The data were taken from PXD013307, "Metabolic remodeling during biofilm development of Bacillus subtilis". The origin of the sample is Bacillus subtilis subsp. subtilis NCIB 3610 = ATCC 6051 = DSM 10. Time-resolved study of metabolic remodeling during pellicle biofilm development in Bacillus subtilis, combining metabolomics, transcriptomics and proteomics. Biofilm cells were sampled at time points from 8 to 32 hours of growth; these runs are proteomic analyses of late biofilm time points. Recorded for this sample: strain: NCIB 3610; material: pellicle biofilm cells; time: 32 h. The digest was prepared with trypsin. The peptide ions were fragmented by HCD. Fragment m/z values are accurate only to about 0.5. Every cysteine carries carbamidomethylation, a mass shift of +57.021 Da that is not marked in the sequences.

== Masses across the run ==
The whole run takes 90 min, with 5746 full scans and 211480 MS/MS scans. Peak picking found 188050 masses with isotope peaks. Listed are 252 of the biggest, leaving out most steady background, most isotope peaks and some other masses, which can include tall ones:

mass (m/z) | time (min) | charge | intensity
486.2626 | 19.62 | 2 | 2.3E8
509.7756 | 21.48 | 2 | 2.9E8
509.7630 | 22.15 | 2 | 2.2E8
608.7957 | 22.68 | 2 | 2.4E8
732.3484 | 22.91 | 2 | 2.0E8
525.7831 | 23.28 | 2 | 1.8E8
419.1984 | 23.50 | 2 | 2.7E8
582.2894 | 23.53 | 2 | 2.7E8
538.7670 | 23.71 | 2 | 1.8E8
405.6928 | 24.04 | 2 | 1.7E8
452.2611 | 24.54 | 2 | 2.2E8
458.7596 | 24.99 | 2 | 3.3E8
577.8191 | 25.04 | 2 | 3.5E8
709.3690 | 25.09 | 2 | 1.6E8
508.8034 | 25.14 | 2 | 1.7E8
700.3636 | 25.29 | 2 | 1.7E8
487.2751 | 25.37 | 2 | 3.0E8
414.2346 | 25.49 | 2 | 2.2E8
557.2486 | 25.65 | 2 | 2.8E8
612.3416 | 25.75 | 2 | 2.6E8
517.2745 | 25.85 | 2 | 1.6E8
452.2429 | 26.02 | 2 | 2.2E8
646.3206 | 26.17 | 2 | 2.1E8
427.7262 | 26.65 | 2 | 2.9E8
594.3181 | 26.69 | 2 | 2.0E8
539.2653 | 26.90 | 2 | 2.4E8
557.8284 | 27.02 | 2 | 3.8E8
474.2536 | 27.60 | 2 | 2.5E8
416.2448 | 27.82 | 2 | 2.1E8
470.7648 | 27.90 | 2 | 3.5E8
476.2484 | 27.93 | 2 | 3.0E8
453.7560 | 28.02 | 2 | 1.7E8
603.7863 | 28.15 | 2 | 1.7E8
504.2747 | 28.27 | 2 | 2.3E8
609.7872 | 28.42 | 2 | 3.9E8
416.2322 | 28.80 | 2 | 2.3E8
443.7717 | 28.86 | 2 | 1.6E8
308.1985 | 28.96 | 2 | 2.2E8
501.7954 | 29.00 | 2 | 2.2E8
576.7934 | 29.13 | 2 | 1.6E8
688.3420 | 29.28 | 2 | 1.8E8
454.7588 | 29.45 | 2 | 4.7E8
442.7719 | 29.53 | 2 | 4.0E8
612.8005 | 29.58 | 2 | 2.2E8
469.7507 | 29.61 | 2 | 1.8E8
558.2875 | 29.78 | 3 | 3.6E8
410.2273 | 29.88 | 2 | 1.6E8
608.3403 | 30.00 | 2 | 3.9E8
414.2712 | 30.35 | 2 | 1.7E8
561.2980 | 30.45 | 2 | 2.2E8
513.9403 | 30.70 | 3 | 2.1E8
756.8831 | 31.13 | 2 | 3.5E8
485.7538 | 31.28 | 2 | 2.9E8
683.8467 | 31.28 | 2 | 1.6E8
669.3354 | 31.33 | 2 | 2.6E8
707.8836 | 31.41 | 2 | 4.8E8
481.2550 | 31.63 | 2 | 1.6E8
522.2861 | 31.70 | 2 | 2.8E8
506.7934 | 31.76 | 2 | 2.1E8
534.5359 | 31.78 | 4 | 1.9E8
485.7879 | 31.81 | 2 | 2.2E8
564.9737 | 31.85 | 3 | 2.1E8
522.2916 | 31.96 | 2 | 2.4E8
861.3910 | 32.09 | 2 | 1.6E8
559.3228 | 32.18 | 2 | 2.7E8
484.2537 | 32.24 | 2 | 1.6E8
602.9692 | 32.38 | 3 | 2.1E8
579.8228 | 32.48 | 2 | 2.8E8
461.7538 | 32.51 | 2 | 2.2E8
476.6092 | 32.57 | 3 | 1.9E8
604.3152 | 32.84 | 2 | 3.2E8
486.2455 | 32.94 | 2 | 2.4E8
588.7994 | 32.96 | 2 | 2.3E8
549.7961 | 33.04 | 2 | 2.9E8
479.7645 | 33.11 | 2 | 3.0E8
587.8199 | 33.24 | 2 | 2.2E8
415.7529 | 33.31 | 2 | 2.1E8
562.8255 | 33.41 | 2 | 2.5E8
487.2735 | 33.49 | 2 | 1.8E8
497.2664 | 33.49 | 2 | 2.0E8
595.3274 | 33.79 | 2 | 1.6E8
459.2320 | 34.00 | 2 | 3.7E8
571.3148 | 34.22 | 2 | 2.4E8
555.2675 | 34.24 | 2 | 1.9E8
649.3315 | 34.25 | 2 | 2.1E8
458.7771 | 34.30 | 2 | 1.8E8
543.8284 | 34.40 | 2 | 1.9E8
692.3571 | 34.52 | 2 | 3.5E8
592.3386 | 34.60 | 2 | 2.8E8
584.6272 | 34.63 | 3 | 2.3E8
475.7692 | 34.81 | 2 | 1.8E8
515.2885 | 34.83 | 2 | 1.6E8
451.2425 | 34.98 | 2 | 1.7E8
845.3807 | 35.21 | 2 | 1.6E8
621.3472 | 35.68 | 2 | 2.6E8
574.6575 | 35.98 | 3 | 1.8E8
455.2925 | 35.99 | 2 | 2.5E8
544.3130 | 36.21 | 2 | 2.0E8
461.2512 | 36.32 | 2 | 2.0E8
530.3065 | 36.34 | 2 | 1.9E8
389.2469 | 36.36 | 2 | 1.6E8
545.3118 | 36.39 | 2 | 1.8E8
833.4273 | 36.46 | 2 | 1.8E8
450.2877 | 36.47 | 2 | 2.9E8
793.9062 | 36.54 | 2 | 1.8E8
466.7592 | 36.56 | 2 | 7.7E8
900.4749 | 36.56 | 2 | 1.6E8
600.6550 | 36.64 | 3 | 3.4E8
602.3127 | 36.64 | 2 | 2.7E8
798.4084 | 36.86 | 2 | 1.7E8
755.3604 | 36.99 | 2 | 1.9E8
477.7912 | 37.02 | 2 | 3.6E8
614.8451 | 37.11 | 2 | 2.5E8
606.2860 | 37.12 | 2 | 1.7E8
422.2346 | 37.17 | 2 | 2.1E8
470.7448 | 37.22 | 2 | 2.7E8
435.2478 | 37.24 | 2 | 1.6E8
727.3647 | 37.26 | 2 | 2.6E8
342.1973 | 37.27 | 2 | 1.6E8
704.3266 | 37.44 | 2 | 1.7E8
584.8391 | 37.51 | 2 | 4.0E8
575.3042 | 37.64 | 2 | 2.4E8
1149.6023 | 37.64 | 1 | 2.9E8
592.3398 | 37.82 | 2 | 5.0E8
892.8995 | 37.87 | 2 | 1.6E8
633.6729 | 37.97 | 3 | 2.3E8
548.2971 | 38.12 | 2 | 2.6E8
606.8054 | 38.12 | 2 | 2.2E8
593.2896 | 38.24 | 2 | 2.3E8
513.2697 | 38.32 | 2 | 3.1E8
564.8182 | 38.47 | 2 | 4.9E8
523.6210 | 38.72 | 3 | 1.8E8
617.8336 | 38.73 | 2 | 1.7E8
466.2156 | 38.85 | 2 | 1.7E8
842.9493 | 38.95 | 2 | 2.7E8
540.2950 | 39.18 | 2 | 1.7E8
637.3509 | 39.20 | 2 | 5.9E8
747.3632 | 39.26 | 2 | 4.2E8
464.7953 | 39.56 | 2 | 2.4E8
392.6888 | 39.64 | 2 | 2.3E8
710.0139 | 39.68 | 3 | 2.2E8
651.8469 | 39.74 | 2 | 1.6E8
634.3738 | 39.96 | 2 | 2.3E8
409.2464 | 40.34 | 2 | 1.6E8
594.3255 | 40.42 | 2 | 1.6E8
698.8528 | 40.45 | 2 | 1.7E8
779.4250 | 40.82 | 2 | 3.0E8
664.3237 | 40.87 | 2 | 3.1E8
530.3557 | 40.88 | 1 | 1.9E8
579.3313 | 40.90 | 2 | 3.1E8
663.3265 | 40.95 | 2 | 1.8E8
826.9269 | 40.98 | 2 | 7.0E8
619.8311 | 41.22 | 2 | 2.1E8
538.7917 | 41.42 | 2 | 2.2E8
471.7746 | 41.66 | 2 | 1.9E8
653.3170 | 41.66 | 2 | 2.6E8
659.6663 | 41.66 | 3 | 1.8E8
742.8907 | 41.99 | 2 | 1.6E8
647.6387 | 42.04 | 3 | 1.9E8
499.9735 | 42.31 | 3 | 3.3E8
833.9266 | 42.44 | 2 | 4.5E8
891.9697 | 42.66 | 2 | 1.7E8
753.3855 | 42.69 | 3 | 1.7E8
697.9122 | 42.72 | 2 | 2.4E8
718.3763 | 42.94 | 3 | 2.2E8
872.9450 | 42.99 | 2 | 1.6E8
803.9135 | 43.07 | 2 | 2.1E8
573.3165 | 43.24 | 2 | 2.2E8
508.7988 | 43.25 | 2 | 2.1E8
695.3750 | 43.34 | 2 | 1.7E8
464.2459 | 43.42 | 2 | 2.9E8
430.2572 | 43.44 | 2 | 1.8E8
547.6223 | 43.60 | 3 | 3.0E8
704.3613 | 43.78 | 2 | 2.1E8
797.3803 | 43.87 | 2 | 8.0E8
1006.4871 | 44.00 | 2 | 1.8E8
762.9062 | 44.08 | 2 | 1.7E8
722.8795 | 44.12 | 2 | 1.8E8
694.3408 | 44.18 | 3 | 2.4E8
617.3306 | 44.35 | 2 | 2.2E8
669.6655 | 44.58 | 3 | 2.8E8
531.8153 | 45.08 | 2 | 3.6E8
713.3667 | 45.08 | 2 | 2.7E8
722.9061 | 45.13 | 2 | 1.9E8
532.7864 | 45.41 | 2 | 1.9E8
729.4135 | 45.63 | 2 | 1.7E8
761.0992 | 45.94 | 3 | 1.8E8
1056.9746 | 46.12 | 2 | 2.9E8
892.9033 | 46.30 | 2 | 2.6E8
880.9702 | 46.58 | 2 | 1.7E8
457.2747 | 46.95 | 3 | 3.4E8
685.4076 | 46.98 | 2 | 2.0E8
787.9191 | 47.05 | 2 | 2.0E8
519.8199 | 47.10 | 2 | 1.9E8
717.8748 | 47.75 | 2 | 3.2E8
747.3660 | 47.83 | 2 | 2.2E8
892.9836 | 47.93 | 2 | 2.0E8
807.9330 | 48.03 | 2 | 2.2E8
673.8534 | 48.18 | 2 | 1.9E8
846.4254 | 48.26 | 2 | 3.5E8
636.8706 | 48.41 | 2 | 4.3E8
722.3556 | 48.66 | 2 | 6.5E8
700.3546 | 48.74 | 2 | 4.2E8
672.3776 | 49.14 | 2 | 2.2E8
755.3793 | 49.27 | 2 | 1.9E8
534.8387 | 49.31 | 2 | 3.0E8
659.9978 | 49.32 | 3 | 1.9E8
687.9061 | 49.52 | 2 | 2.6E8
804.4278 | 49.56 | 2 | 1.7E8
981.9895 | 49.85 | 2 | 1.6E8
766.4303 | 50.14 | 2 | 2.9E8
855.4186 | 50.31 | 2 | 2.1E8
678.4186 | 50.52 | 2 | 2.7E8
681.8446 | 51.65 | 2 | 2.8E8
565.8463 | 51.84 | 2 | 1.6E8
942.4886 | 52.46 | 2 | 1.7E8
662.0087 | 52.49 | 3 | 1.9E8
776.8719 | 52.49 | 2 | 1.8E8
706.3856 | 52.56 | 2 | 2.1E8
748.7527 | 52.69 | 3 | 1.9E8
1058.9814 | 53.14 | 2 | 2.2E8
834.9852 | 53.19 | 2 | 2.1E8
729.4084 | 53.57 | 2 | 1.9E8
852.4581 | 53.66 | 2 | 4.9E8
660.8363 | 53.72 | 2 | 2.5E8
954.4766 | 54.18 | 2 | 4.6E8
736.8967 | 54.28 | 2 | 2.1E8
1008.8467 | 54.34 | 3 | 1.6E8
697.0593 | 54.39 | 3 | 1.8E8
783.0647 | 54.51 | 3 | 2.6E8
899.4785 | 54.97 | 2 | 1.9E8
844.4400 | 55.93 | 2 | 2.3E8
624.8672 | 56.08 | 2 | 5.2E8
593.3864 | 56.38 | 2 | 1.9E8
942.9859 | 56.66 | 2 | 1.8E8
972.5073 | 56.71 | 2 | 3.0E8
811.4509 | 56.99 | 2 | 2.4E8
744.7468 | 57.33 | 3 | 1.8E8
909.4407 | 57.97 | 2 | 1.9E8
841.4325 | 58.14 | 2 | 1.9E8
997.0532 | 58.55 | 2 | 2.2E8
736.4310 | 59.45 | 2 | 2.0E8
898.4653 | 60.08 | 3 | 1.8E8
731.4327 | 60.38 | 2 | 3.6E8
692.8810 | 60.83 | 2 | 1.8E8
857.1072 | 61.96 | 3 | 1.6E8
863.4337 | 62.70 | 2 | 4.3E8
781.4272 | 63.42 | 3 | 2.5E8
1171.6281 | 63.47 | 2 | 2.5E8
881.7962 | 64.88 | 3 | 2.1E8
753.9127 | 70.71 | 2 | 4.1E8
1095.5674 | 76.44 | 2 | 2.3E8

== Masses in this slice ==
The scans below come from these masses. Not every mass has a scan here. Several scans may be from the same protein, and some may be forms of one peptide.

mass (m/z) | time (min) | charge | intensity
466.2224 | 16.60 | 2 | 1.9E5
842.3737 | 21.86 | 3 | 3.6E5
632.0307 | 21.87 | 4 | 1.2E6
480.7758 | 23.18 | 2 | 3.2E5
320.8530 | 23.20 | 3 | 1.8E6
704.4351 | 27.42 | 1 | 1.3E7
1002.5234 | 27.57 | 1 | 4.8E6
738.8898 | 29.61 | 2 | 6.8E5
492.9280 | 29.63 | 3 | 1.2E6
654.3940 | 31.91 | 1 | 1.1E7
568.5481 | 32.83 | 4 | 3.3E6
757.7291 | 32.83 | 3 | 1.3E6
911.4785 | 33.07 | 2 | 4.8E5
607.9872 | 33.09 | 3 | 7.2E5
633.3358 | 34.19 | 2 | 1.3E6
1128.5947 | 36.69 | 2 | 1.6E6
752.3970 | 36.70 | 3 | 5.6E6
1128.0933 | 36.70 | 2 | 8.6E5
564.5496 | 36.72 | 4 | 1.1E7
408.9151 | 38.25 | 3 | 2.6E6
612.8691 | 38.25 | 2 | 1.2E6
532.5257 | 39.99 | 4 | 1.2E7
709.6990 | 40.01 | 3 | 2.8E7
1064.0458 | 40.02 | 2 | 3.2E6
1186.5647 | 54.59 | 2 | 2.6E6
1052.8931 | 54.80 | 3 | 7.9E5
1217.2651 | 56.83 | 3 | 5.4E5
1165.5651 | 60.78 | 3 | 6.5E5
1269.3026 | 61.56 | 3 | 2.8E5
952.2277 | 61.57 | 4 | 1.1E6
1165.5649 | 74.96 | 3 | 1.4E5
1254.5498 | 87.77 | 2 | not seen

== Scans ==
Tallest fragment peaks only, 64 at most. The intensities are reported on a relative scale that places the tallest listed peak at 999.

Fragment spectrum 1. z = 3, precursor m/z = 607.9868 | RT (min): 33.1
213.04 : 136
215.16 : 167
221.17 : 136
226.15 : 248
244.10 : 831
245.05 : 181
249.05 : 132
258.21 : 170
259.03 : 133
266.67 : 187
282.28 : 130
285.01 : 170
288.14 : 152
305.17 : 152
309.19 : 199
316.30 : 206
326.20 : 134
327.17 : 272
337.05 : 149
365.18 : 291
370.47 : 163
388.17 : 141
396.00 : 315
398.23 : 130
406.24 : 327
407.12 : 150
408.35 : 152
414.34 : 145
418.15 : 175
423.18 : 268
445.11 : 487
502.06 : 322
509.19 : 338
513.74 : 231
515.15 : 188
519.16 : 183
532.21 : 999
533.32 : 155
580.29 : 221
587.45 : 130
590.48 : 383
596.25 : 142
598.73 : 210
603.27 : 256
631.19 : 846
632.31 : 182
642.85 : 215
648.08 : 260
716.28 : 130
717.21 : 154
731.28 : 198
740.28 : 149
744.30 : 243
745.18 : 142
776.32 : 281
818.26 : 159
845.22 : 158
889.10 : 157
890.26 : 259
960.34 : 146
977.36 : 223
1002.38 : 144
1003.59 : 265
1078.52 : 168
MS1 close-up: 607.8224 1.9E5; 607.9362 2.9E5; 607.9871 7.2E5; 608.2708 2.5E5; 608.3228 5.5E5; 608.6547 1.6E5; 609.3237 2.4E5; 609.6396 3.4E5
Suggested sequence: RFNNVLTSNGAEITGTK
Estimated probability: 99%
Protein: Small ribosomal subunit protein bS6 (rpsF, P21468)
Assigned peaks: 266.67 b4^2; 305.17 y3; 316.30 b5^2; 406.24 y4; 418.15 b3; 423.18 b7^2; 519.16 y5; 532.21 b4; 533.32 b4 isotope; 596.25 y12^2; 603.27 a5; 631.19 b5; 632.31 b5 isotope; 716.28 a6; 744.30 b6; 745.18 b6 isotope; 776.32 y8; 890.26 y9; 977.36 y10; 1078.52 y11

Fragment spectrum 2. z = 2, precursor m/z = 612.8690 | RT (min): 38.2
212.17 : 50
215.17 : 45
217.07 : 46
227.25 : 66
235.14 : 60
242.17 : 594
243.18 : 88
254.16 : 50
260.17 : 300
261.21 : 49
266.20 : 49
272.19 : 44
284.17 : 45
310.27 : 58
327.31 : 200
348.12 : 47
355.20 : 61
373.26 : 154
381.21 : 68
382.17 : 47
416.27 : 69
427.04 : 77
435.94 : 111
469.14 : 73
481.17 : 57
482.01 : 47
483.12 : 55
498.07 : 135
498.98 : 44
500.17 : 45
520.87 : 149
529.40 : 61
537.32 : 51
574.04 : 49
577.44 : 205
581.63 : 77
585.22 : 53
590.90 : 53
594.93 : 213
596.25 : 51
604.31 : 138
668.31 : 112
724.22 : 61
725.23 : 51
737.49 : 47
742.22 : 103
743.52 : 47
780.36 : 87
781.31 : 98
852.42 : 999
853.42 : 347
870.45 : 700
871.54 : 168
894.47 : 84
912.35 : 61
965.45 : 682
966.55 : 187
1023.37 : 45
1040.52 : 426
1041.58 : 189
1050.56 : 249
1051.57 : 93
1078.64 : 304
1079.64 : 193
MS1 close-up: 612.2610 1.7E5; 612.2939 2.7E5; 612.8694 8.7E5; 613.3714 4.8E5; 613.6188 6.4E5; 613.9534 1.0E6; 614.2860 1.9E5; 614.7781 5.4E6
Suggested sequence: ALGIPREDILK
Estimated probability: 99%
Protein: Diacylglycerol kinase (dagK, O31502)
Assigned peaks: 242.17 b3; 260.17 y2; 327.31 a4; 373.26 y3; 435.94 y7^2; 520.87 y9^2; 577.44 y10^2; 737.49 b7; 852.42 b8; 853.42 b8 isotope; 870.45 y7; 871.54 y7 isotope; 965.45 b9; 1040.52 y9; 1041.58 y9 isotope; 1050.56 a10; 1078.64 b10; 1079.64 b10 isotope

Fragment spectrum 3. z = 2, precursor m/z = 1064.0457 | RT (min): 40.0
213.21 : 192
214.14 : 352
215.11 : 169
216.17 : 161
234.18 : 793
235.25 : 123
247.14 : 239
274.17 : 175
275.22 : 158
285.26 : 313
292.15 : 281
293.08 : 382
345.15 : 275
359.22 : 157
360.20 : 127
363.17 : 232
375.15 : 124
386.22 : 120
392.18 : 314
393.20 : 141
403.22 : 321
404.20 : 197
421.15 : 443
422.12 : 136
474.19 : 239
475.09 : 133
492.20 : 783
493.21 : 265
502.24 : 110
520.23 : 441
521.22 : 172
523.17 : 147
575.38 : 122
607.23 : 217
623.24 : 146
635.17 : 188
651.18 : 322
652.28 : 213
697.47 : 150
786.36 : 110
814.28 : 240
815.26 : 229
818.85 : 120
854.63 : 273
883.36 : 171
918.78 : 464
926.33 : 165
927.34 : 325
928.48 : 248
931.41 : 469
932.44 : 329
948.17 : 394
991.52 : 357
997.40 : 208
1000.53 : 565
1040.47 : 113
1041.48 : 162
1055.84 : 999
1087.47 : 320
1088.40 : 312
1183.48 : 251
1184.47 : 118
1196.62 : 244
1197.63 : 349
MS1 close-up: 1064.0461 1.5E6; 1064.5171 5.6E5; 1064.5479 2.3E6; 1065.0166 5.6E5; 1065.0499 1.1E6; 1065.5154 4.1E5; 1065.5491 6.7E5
Suggested sequence: KYEVMYIIRPNIDEESK
Estimated probability: 99%
Protein: Small ribosomal subunit protein bS6 (rpsF, P21468)
Assigned peaks: 234.18 y2; 274.17 b2-H2O; 292.15 b2; 345.15 y3-H2O; 363.17 y3; 403.22 b3-H2O; 421.15 b3; 422.12 b3 isotope; 474.19 y4-H2O; 492.20 y4; 493.21 y4 isotope; 502.24 b4-H2O; 520.23 b4; 521.22 b4 isotope; 607.23 y5; 623.24 a5; 651.18 b5; 786.36 a6; 814.28 b6; 927.34 b7; 928.48 b7 isotope; 931.41 y8; 932.44 y8 isotope; 1040.47 b8; 1087.47 y9; 1196.62 b9

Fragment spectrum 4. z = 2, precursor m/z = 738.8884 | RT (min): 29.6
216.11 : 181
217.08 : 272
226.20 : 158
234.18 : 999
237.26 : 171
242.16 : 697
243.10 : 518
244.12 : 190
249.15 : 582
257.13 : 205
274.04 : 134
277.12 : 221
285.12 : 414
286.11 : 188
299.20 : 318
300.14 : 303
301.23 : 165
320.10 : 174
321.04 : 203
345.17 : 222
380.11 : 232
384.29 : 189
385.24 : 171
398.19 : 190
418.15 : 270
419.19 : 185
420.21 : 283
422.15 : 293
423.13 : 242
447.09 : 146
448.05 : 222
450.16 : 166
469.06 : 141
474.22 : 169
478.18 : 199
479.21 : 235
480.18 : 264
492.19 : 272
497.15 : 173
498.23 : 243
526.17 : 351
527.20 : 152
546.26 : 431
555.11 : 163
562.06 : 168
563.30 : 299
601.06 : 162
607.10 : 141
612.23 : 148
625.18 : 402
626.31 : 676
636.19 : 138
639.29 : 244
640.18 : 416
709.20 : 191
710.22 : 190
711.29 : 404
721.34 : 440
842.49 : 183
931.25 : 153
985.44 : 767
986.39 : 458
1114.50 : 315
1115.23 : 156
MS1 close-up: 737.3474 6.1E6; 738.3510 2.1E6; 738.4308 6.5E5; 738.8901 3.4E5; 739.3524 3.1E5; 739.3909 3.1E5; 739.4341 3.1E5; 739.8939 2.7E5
Relative to scan 3, the neutral mass is about 650.31 Da lighter. Shared peaks include that scan's y2, y4, y5 and y8. Moved by the same mass: scan 3's b7 to 277.12 (b2 here), b9 to 546.26 (b4 here).
Suggested sequence: YIIRPNIDEESK
Estimated probability: 99%
Protein: Small ribosomal subunit protein bS6 (rpsF, P21468)
Assigned peaks: 216.11 y2-H2O; 217.08 y2-NH3; 234.18 y2; 249.15 a2; 277.12 b2; 492.19 y4; 546.26 b4; 607.10 y5; 626.31 b5-NH3; 842.49 a7; 931.25 y8; 985.44 b8; 986.39 b8 isotope; 1114.50 b9

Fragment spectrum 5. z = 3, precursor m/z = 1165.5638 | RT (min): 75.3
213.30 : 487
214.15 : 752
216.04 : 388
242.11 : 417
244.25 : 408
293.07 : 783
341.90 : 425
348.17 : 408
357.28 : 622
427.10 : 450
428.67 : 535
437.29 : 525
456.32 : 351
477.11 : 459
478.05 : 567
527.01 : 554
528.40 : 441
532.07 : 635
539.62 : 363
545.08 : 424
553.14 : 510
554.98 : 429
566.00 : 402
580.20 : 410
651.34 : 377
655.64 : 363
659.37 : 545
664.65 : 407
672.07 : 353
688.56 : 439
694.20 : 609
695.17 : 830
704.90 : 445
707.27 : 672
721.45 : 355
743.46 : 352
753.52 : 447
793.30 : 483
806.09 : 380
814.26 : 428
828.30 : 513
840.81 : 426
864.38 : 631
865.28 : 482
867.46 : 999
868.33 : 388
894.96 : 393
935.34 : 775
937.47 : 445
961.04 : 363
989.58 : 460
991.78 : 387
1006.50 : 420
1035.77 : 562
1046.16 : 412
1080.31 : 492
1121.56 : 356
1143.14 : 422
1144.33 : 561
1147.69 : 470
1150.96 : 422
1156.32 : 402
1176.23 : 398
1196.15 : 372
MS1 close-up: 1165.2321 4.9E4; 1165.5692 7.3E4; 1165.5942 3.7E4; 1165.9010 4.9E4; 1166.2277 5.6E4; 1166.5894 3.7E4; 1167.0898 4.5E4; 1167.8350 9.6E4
Suggested sequence: LAYEINDFRDGFYQIVNVQSDAAAVQEFDR at M+1
Estimated probability: 80%
Protein: Small ribosomal subunit protein bS6 (rpsF, P21468), if the peptide is right
Assigned peaks: 348.17 b3; 477.11 b4; 694.20 y5; 721.45 b12^2; 793.30 y6; 864.38 y7; 935.34 y8; 1006.50 y9; 1121.56 y10

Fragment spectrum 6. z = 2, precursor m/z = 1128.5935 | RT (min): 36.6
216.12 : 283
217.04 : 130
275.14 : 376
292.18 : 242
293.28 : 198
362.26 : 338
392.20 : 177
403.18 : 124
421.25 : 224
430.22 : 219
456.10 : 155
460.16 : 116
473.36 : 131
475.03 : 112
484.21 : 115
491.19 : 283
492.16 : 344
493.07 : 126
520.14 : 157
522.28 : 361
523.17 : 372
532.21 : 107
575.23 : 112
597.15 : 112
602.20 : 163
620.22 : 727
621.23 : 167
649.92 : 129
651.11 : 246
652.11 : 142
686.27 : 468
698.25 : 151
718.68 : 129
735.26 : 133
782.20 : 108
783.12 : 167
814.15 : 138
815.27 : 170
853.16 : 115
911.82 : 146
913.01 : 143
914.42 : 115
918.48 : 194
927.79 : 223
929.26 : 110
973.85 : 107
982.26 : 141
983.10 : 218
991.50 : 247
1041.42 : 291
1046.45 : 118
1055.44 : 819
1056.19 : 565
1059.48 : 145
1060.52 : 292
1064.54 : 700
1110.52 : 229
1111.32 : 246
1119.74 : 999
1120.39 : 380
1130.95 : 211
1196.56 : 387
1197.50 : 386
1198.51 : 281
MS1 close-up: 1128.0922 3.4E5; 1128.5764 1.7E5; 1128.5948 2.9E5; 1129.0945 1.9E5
Suggested sequence: KYEVMYIIRPNIDEESKK at M+1
Estimated probability: 90%
Also possible: KYEVMYIIRPN(+0.98)IDEESKK, probability 5%
Either deamidation, or the instrument picked a heavier isotope.
Protein: Small ribosomal subunit protein bS6 (rpsF, P21468)
Assigned peaks (top candidate): 275.14 y2; 292.18 b2; 362.26 y3; 403.18 b3-H2O; 421.25 b3; 491.19 y4; 492.16 a4; 520.14 b4; 602.20 y5-H2O; 620.22 y5; 621.23 y5 isotope; 651.11 b5; 735.26 y6; 814.15 b6; 1041.42 y9-H2O; 1059.48 y9; 1064.54 y17^2; 1196.56 b9

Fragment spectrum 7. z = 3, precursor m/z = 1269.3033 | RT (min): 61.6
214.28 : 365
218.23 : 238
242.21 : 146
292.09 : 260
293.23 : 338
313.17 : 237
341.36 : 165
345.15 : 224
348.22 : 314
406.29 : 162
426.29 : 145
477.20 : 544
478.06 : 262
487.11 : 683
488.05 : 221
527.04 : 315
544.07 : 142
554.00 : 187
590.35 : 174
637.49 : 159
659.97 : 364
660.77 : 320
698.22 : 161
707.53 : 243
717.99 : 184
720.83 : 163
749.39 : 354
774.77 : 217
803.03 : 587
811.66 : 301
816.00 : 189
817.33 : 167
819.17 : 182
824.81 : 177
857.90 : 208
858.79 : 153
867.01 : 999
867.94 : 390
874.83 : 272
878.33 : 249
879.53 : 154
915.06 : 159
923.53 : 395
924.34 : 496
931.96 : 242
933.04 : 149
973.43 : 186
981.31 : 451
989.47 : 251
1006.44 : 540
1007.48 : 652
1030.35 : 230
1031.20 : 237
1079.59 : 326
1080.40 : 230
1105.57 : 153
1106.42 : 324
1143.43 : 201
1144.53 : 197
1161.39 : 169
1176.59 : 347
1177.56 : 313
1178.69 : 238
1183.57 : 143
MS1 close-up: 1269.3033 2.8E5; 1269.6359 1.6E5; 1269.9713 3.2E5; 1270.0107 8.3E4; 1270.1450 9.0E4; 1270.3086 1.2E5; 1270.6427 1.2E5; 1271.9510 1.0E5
Suggested sequence: LAYEINDFRDGFYQIVNVQSDAAAVQEFDRLAK
Estimated probability: 99%
Protein: Small ribosomal subunit protein bS6 (rpsF, P21468)
Assigned peaks: 218.23 y2; 313.17 y3-H2O; 348.22 b3; 477.20 b4; 487.11 y4; 488.05 y4 isotope; 590.35 b5; 659.97 y12^2; 749.39 y6; 803.03 b13^2; 867.01 b14^2; 874.83 y16^2; 878.33 y7; 923.53 b15^2; 931.96 y17^2; 973.43 b16^2; 981.31 y18^2; 989.47 y8-NH3; 1006.44 y8; 1079.59 b18^2; 1105.57 y9; 1143.43 b19^2; 1176.59 y10; 1177.56 y10 isotope; 1183.57 y21^2

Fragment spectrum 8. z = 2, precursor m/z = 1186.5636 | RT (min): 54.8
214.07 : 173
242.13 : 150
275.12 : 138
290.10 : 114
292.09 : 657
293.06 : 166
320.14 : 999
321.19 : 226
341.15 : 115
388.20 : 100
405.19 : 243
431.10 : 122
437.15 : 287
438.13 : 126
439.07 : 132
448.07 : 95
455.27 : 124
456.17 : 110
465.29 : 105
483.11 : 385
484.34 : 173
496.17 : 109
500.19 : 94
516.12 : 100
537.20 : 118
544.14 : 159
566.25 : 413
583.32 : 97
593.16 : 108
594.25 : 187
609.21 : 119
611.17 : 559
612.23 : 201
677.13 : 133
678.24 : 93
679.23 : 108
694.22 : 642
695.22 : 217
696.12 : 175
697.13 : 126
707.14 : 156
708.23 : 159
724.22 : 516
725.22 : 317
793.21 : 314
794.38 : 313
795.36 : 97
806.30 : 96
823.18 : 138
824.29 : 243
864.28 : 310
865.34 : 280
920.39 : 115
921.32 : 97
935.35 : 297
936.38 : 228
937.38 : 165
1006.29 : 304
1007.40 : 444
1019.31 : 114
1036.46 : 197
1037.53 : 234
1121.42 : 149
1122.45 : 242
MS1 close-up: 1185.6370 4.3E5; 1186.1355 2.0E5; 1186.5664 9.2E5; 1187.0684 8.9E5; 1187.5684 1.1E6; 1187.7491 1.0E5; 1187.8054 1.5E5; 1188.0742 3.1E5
Suggested sequence: DGFYQIVNVQSDAAAVQEFDR
Estimated probability: 99%
Protein: Small ribosomal subunit protein bS6 (rpsF, P21468)
Assigned peaks: 290.10 y2; 292.09 a3; 320.14 b3; 437.15 y3; 483.11 b4; 566.25 y4; 593.16 b5-H2O; 611.17 b5; 612.23 b5 isotope; 694.22 y5; 695.22 y5 isotope; 707.14 b6-NH3; 724.22 b6; 725.22 b6 isotope; 793.21 y6; 806.30 b7-NH3; 823.18 b7; 864.28 y7; 920.39 b8-NH3; 935.35 y8; 936.38 y8 isotope; 937.38 b8; 1006.29 y9; 1019.31 b9-NH3; 1036.46 b9; 1121.42 y10

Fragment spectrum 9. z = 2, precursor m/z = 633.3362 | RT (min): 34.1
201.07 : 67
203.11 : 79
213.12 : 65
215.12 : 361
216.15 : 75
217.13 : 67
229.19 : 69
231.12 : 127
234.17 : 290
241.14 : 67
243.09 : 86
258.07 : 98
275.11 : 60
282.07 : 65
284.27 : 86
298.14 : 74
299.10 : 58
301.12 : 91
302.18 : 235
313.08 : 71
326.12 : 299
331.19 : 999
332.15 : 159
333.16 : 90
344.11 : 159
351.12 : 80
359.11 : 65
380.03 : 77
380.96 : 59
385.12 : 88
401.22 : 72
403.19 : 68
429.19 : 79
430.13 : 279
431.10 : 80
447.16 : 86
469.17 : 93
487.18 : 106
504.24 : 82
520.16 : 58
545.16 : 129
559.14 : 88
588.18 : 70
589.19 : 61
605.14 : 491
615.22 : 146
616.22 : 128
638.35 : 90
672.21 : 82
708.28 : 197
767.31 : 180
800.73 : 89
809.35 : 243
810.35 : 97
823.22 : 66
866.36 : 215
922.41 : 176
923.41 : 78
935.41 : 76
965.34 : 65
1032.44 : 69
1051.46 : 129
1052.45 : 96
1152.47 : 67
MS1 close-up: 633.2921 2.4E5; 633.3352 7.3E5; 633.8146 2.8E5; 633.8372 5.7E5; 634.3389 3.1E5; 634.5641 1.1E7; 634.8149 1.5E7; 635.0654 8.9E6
Suggested sequence: LTELTYDVPSK
Estimated probability: 99%
Protein: Diacylglycerol kinase (dagK, O31502)
Assigned peaks: 215.12 b2; 234.17 y2; 313.08 y3-H2O; 326.12 b3-H2O; 331.19 y3; 344.11 b3; 429.19 a4; 430.13 y4; 431.10 y4 isotope; 545.16 y5; 708.28 y6; 809.35 y7; 810.35 y7 isotope; 922.41 y8; 923.41 y8 isotope; 935.41 b8; 1032.44 b9; 1051.46 y9; 1052.45 y9 isotope; 1152.47 y10

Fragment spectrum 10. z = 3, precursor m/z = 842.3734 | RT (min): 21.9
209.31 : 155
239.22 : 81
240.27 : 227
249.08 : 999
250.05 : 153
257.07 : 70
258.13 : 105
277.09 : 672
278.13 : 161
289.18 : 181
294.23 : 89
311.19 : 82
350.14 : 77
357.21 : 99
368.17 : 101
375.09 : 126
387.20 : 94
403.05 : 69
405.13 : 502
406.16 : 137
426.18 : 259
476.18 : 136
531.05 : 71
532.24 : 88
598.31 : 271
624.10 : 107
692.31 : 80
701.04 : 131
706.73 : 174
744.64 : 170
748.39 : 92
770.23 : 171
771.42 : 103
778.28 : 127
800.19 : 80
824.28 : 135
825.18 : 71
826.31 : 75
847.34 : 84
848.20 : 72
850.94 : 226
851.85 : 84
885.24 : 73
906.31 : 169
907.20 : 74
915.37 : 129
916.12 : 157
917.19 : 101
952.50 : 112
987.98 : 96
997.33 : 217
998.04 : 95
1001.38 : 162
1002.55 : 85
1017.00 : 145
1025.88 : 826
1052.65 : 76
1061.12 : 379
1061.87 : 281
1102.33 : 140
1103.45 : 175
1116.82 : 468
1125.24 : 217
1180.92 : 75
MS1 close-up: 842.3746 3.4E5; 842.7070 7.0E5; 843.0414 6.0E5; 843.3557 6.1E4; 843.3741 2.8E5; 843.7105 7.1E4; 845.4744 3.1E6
Suggested sequence: FEQAGYETSTHATTCAGDATHAAK
Estimated probability: 99%
Protein: Diacylglycerol kinase (dagK, O31502)
Assigned peaks: 249.08 a2; 277.09 b2; 289.18 y3; 357.21 y7^2; 387.20 b3-H2O; 405.13 b3; 406.16 b3 isotope; 426.18 y4; 476.18 b4; 598.31 y6; 770.23 y8 or b22^3; 800.19 y16^2; 850.94 y17^2; 915.37 y18^2; 1001.38 y10; 1002.55 y10 isotope; 1025.88 y20^2; 1061.12 y21^2; 1102.33 y11; 1125.24 y22^2

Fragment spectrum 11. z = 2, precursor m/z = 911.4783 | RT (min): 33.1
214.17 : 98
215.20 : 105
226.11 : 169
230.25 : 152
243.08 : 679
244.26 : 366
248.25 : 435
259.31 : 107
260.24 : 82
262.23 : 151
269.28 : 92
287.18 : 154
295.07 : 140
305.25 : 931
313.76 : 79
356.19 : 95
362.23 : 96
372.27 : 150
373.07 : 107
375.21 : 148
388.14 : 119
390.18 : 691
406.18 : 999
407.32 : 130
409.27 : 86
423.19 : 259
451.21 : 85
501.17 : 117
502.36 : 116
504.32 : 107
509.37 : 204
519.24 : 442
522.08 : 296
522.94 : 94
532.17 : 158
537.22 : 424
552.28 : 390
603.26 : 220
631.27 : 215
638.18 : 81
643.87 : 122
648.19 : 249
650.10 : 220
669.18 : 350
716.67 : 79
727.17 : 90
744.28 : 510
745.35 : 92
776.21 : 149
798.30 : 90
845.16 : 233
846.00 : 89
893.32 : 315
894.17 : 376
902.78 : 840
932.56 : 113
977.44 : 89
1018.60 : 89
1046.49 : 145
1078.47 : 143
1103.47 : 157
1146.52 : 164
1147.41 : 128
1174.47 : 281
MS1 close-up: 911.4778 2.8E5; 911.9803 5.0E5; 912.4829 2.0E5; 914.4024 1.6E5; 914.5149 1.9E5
Same neutral mass as scan 1, in a different charge state and at about the same time. The peaks in common include scan 1's b5, b6, y3, y4, y5, y8, y10 and y11.
Suggested sequence: RFNNVLTSNGAEITGTK
Estimated probability: 99%
Protein: Small ribosomal subunit protein bS6 (rpsF, P21468)
Assigned peaks: 248.25 y2; 287.18 b2-NH3 or y3-H2O; 305.25 y3; 388.14 y4-H2O; 390.18 a3; 406.18 y4; 407.32 y4 isotope; 501.17 y5-H2O; 504.32 a4; 519.24 y5; 532.17 b4; 552.28 b10^2; 603.26 a5; 631.27 b5; 648.19 y6; 744.28 b6; 745.35 b6 isotope; 776.21 y8; 845.16 b7; 846.00 b7 isotope; 902.78 precursor-H2O^2; 932.56 b8; 977.44 y10; 1046.49 b9; 1078.47 y11; 1103.47 b10; 1174.47 b11

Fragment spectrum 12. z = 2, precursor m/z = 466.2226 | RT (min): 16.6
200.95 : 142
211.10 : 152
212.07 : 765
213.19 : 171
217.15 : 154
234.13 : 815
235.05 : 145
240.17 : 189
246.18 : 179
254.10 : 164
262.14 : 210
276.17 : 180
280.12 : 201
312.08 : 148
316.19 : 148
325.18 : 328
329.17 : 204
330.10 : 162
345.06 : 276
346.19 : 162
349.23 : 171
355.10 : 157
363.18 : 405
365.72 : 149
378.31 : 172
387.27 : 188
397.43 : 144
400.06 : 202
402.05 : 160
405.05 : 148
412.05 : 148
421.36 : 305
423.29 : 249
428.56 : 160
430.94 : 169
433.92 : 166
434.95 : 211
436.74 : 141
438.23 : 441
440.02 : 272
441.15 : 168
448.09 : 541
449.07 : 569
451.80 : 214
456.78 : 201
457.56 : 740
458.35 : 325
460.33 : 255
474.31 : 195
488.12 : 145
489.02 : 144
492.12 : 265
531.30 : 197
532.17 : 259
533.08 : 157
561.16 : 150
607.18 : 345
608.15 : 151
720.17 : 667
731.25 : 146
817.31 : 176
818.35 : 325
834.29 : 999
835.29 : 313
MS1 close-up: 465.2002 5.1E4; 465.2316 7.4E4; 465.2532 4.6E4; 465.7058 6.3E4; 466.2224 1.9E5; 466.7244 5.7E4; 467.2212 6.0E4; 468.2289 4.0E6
Compared with scan 4, the neutral mass is about 545.33 Da lighter. Recurring here: scan 4's y2, y4 and y5. Shifted by that mass: that scan's b8 to 440.02 (b4 here).
Suggested sequence: PNIDEESK
Estimated probability: 99%
Protein: Small ribosomal subunit protein bS6 (rpsF, P21468)
Assigned peaks: 212.07 b2; 234.13 y2; 325.18 b3; 345.06 y3-H2O; 363.18 y3; 440.02 b4; 457.56 precursor-H2O^2; 492.12 y4; 607.18 y5; 608.15 y5 isotope; 720.17 y6; 834.29 y7; 835.29 y7 isotope

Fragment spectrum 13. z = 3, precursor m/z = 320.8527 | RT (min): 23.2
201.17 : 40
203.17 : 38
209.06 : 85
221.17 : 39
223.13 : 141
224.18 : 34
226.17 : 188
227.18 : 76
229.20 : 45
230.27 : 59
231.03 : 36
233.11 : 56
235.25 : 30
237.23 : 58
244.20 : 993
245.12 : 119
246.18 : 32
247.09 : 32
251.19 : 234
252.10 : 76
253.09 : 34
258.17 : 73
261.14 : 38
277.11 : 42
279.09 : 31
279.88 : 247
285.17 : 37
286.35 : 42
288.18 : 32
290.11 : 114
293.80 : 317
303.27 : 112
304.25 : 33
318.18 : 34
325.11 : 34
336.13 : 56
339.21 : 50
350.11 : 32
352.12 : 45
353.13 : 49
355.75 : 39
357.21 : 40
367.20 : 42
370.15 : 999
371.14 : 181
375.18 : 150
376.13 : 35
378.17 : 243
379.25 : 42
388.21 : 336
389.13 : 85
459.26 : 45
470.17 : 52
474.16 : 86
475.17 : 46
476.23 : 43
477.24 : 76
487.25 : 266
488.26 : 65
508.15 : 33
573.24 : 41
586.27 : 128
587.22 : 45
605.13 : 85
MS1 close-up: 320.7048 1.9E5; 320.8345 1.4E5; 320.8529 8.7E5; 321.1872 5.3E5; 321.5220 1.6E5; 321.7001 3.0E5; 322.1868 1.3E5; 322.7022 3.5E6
Suggested sequence: HIHVVMPK
Estimated probability: 98%
Protein: Diacylglycerol kinase (dagK, O31502)
Assigned peaks: 223.13 a2; 226.17 y2-H2O; 244.20 y2 or b4^2; 251.19 b2; 293.80 b5^2; 370.15 b3-H2O; 371.14 b3-H2O isotope; 375.18 y3; 376.13 y3 isotope; 388.21 b3; 389.13 b3 isotope; 474.16 y4; 487.25 b4; 488.26 b4 isotope; 573.24 y5; 586.27 b5; 587.22 b5 isotope

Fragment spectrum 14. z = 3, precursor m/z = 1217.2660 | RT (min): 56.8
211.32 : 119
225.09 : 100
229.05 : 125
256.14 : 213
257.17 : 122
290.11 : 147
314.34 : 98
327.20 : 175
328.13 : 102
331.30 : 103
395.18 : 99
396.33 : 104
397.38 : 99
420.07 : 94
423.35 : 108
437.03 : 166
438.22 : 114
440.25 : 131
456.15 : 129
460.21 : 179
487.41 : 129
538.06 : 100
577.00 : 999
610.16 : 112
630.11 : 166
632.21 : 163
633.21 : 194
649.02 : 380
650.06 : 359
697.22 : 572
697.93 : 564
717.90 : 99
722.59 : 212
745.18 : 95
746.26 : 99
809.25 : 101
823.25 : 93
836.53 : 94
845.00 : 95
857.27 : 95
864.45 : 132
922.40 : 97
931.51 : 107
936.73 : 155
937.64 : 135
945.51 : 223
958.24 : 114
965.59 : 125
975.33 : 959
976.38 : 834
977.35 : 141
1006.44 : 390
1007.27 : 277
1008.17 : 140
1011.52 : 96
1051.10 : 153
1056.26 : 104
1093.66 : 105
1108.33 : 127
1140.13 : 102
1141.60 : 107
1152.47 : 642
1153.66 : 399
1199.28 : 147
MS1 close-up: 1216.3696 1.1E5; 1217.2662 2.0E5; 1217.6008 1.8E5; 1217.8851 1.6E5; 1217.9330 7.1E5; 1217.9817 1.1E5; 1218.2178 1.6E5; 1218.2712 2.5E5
Compared with scan 8, the neutral mass is about 1277.66 Da heavier. The peaks in common include that scan's y2, y3, y7 and y9.
Suggested sequence: RLAYEINDFRDGFYQIVNVQSDAAAVQEFDR
Estimated probability: 90%
Protein: Small ribosomal subunit protein bS6 (rpsF, P21468)
Assigned peaks: 290.11 y2; 420.07 y3-NH3; 437.03 y3; 633.21 b5; 697.22 b11^2; 746.26 b6; 864.45 y7; 945.51 y17^2; 975.33 b8; 1006.44 y9; 1007.27 y9 isotope; 1051.10 b17^2; 1108.33 b18^2

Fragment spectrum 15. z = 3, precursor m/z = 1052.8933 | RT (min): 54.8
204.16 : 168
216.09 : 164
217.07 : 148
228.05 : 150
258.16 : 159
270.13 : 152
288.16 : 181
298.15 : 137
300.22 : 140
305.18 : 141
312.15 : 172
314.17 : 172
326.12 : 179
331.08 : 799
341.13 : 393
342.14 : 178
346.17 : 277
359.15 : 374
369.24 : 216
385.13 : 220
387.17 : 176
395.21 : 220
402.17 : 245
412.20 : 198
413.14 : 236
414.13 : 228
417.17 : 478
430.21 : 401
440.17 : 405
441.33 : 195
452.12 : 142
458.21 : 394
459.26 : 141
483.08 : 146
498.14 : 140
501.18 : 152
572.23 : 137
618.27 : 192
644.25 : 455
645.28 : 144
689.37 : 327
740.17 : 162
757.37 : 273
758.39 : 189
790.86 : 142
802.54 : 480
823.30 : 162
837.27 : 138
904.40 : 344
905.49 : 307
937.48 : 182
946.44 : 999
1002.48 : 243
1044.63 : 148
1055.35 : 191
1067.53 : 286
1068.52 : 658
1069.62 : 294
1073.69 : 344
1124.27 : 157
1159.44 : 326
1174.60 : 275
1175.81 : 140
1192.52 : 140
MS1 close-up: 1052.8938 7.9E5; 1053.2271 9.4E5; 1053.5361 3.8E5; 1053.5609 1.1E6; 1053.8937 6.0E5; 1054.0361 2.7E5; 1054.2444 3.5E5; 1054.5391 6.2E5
Suggested sequence: AADTVINGVARPIDIGQVNGQYFINIAGGGR
Estimated probability: 90%
Protein: Diacylglycerol kinase (dagK, O31502)
Assigned peaks: 258.16 b3; 331.08 a4; 341.13 b4-H2O; 346.17 y4; 359.15 b4; 417.17 y5; 430.21 a5; 440.17 b5-H2O; 458.21 b5; 459.26 b5 isotope; 644.25 y7; 645.28 y7 isotope; 757.37 y8; 823.30 b9-H2O; 904.40 y9; 1067.53 y10; 1068.52 b11; 1069.62 b11 isotope

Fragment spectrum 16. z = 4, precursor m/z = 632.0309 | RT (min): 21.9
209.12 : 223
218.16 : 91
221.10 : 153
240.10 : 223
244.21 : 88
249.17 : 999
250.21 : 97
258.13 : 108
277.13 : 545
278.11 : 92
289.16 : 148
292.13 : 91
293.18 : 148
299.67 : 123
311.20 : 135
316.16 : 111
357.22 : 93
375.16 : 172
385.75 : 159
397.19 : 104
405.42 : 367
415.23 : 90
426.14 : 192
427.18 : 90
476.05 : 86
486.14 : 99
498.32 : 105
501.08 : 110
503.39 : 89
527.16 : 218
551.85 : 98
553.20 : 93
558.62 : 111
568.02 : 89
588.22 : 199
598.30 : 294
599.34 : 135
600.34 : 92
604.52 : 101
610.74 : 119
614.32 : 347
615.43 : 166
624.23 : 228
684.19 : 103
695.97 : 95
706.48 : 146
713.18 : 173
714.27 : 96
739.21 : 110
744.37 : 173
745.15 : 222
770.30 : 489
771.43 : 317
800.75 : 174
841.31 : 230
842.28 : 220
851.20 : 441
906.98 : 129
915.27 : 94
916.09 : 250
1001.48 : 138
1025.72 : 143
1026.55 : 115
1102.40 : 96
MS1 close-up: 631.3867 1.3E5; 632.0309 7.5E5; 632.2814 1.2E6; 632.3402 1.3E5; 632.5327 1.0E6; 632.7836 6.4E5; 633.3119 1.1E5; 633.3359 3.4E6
The same neutral mass as scan 10, in a different charge state and at about the same time. Recurring here: scan 10's y4, y6, y7^2, y10, y11, y17^2, y18^2 and y20^2.
Suggested sequence: FEQAGYETSTHATTCAGDATHAAK
Estimated probability: 99%
Protein: Diacylglycerol kinase (dagK, O31502)
Assigned peaks: 218.16 y2; 249.17 a2; 277.13 b2; 289.16 y3; 357.22 y7^2; 385.75 y8^2; 426.14 y4; 476.05 b4; 527.16 y5; 551.85 y11^2; 598.30 y6; 599.34 y6 isotope; 610.74 y18^3; 684.19 y20^3; 706.48 y14^2; 713.18 y7; 714.27 y7 isotope; 770.30 y8; 771.43 y8 isotope; 841.31 y9; 851.20 y17^2; 915.27 y18^2; 1001.48 y10; 1025.72 y20^2; 1102.40 y11

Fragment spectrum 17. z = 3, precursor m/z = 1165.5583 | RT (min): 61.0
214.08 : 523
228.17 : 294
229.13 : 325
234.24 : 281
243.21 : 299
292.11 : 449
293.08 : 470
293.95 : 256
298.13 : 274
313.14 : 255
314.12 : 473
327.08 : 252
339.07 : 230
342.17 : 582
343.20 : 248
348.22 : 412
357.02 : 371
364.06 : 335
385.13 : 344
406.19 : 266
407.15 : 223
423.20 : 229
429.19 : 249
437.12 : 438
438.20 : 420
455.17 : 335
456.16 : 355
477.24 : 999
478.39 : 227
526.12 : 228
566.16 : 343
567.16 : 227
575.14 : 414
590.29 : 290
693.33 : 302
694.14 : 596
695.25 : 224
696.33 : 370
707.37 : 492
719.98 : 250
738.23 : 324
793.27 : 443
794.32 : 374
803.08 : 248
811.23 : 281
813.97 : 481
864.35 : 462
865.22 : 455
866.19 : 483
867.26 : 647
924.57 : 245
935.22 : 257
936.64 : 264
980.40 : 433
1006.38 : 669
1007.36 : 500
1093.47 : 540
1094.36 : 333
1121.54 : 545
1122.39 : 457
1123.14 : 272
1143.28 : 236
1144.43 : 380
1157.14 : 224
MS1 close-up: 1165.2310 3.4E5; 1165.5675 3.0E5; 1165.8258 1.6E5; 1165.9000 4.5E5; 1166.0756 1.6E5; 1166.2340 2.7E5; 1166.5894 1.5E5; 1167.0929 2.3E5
Suggested sequence: LAYEIN(+0.98)DFRDGFYQIVNVQSDAAAVQEFDR
Estimated probability: 20%
Also possible: LAYEINDFRDGFYQIVN(+0.98)VQSDAAAVQEFDR, probability 20%; LAYEINDFRDGFYQ(+0.98)IVNVQSDAAAVQEFDR, probability 15%; LAYEINDFR(+0.98)DGFYQIVNVQSDAAAVQEFDR, probability 10%
Positional isomers that this scan does not fully resolve.
Protein: Small ribosomal subunit protein bS6 (rpsF, P21468), if the peptide is right
Assigned peaks (top candidate): 348.22 b3; 437.12 y3; 477.24 b4; 478.39 b4 isotope; 566.16 y4; 590.29 b5; 694.14 y5; 695.25 y5 isotope; 793.27 y6; 864.35 y7; 867.26 b14^2; 935.22 y8; 936.64 y17-H2O^2; 1006.38 y9; 1007.36 y9 isotope; 1121.54 y10; 1122.39 y10 isotope; 1144.43 b19^2

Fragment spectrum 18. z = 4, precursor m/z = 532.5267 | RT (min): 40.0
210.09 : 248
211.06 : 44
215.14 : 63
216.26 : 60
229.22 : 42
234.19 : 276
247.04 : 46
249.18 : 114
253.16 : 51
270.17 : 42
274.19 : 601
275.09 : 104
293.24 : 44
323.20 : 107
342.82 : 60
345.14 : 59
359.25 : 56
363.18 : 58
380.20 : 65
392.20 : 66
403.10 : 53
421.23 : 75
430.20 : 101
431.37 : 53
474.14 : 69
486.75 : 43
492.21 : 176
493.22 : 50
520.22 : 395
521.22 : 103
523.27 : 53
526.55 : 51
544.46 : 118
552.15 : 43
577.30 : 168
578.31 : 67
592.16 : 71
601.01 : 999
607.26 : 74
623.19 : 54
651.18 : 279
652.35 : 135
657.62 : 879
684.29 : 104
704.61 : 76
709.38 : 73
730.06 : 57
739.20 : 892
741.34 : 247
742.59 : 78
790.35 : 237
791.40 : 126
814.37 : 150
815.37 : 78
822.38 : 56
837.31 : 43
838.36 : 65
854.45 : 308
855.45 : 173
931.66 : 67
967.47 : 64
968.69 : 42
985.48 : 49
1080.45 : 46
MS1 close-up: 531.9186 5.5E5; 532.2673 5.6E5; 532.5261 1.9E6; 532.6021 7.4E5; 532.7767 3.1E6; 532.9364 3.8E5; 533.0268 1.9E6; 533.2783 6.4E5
Same neutral mass as scan 3, in a different charge state and at about the same time. Shared peaks include scan 3's b3, b4, b5, b6, y2, y3, y4 and y5.
Suggested sequence: KYEVMYIIRPNIDEESK
Estimated probability: 99%
Protein: Small ribosomal subunit protein bS6 (rpsF, P21468)
Assigned peaks: 234.19 y2; 274.19 b2-H2O; 345.14 y3-H2O; 363.18 y3; 421.23 b3; 492.21 y4; 493.22 y4 isotope; 520.22 b4; 521.22 b4 isotope; 544.46 y9^2; 601.01 y10^2; 607.26 y5; 651.18 b5; 652.35 b5 isotope; 657.62 y11^2; 739.20 y12^2; 814.37 b6; 815.37 b6 isotope

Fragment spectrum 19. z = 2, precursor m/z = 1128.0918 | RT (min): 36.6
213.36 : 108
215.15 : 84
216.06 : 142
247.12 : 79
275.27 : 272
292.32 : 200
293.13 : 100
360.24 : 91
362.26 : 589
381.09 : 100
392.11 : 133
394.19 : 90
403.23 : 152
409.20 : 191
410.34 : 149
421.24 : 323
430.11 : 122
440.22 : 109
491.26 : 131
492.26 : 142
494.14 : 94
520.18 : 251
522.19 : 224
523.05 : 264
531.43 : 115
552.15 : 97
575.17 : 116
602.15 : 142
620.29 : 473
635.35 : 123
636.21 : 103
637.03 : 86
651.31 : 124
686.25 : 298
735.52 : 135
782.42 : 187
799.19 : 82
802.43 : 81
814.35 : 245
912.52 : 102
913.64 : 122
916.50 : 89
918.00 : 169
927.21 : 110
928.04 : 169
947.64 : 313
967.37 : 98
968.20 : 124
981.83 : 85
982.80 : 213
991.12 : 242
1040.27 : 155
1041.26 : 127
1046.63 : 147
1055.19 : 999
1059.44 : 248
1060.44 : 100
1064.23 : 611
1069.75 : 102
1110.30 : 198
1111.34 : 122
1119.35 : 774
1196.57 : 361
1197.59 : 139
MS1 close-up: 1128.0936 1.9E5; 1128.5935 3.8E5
Against scan 18, this peptide measures about 128.09 Da heavier. The peaks in common include that scan's b3, b4, b5 and b6. Shifted by that mass: that scan's y2 to 362.26 (y3 here), y3 to 491.26 (y4 here), y4 to 620.29 (y5 here), y5 to 735.52 (y6 here).
Suggested sequence: KYEVMYIIRPNIDEESKK
Estimated probability: 99%
Protein: Small ribosomal subunit protein bS6 (rpsF, P21468)
Assigned peaks: 275.27 y2; 292.32 b2; 362.26 y3; 403.23 b3-H2O; 421.24 b3; 491.26 y4; 492.26 a4; 520.18 b4; 620.29 y5; 651.31 b5; 735.52 y6; 814.35 b6; 918.00 y15^2; 947.64 b15^2; 1055.19 b17^2 or y17-H2O^2; 1059.44 y9; 1060.44 y9 isotope; 1064.23 y17^2; 1119.35 precursor-H2O^2; 1196.57 b9; 1197.59 b9 isotope

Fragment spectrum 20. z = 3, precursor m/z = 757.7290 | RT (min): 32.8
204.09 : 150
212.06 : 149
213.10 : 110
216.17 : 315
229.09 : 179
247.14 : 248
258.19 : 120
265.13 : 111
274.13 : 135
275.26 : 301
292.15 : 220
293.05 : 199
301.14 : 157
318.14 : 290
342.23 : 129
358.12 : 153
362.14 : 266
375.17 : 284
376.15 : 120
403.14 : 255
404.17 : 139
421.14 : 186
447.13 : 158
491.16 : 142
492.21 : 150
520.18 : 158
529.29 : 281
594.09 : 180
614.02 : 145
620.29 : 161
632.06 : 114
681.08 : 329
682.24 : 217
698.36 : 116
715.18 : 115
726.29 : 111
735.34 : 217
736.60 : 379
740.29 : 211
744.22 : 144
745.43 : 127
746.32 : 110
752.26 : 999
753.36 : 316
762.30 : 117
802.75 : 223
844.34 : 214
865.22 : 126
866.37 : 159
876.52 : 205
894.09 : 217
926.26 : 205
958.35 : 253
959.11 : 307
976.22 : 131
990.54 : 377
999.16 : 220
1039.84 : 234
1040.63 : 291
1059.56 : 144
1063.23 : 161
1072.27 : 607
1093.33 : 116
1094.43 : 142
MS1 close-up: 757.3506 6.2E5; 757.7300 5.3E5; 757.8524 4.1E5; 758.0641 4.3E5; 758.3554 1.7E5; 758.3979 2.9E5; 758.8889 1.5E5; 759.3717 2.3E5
Compared with scan 19, the neutral mass is about 16.00 Da heavier. Shared peaks include scan 19's b3, b4, y2, y3, y4, y5, y6 and y9. Shifted by that mass, divided by the ion's charge: that scan's y15^2 to 926.26, y17^2 to 1072.27.
Suggested sequence: KYEVM(+15.99)YIIRPNIDEESKK
Estimated probability: 99%
Protein: Small ribosomal subunit protein bS6 (rpsF, P21468)
Assigned peaks: 258.19 y2-NH3; 274.13 b2-H2O; 275.26 y2; 292.15 b2; 362.14 y3; 403.14 b3-H2O; 421.14 b3; 491.16 y4; 520.18 b4; 620.29 y5; 735.34 y6; 876.52 y14^2; 926.26 y15^2; 990.54 y16^2; 999.16 b16^2; 1059.56 y9; 1063.23 b17^2 or y17-H2O^2; 1072.27 y17^2

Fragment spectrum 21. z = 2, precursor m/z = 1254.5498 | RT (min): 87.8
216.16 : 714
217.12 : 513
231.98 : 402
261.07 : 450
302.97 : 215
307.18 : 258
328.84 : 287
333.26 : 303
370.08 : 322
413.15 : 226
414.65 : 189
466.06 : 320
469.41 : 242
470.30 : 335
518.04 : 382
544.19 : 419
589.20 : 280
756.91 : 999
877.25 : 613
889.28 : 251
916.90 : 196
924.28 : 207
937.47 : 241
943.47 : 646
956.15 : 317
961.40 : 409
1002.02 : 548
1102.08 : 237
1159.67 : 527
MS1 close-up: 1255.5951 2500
Suggested sequence: KSLTQSDGNLDDEDLNDQEDEK
Estimated probability: 30%
Protein: Type VII secretion protein EsaA (esaA, A0AAQ3IG33), if the peptide is right
Assigned peaks: 216.16 b2; 413.15 b4-NH3; 877.25 y7; 1159.67 b11

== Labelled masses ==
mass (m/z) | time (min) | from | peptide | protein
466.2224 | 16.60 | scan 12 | PNIDEESK | rpsF
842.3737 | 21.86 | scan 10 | FEQAGYETSTHATTCAGDATHAAK | dagK
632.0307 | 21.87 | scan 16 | FEQAGYETSTHATTCAGDATHAAK | dagK
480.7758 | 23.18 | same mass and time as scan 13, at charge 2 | HIHVVMPK | dagK
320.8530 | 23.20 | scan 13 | HIHVVMPK | dagK
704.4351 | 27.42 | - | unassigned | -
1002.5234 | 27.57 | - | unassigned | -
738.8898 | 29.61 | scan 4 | YIIRPNIDEESK | rpsF
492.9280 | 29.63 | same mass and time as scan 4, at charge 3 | YIIRPNIDEESK | rpsF
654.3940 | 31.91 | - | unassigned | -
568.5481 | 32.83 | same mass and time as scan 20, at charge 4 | KYEVM(+15.99)YIIRPNIDEESKK | rpsF
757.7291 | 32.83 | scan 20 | KYEVM(+15.99)YIIRPNIDEESKK | rpsF
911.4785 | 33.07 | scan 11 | RFNNVLTSNGAEITGTK | rpsF
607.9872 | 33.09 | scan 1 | RFNNVLTSNGAEITGTK | rpsF
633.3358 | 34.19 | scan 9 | LTELTYDVPSK | dagK
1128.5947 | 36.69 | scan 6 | KYEVMYIIRPNIDEESKK at M+1 | rpsF
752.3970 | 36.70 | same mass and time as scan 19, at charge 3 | KYEVMYIIRPNIDEESKK | rpsF
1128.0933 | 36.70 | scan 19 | KYEVMYIIRPNIDEESKK | rpsF
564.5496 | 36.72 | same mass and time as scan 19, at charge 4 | KYEVMYIIRPNIDEESKK | rpsF
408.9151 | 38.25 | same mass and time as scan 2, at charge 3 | ALGIPREDILK | dagK
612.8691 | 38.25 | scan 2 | ALGIPREDILK | dagK
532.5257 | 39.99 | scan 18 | KYEVMYIIRPNIDEESK | rpsF
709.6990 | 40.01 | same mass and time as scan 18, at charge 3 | KYEVMYIIRPNIDEESK | rpsF
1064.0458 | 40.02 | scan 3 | KYEVMYIIRPNIDEESK | rpsF
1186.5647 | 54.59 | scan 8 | DGFYQIVNVQSDAAAVQEFDR | rpsF
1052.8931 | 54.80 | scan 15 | AADTVINGVARPIDIGQVNGQYFINIAGGGR | dagK
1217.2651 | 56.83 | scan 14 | RLAYEINDFRDGFYQIVNVQSDAAAVQEFDR | rpsF
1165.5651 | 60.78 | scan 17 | LAYEIN(+0.98)DFRDGFYQIVNVQSDAAAVQEFDR (only a guess) | rpsF, if the peptide is right
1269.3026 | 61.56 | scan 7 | LAYEINDFRDGFYQIVNVQSDAAAVQEFDRLAK | rpsF
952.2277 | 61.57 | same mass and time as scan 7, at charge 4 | LAYEINDFRDGFYQIVNVQSDAAAVQEFDRLAK | rpsF
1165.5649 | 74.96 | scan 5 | LAYEINDFRDGFYQIVNVQSDAAAVQEFDR at M+1 (uncertain) | rpsF, if the peptide is right
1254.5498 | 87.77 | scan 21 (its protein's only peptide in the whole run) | KSLTQSDGNLDDEDLNDQEDEK (only a guess) | esaA, if the peptide is right (rests on one peptide)

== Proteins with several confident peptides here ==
- Scans 1, 3, 4, 6, 7, 8, 11, 12, 14, 18, 19 and 20: 8 peptides of Small ribosomal subunit protein bS6 (rpsF, P21468). These scans cover residues 3-20, 25-41 and 47-80 of its 95 residues. Scans 5 and 17 may belong here too.
- Scans 2, 9, 10, 13, 15 and 16: 5 peptides of Diacylglycerol kinase (dagK, O31502). These scans cover residues 28-51, 100-152 and 288-295 of its 303 residues.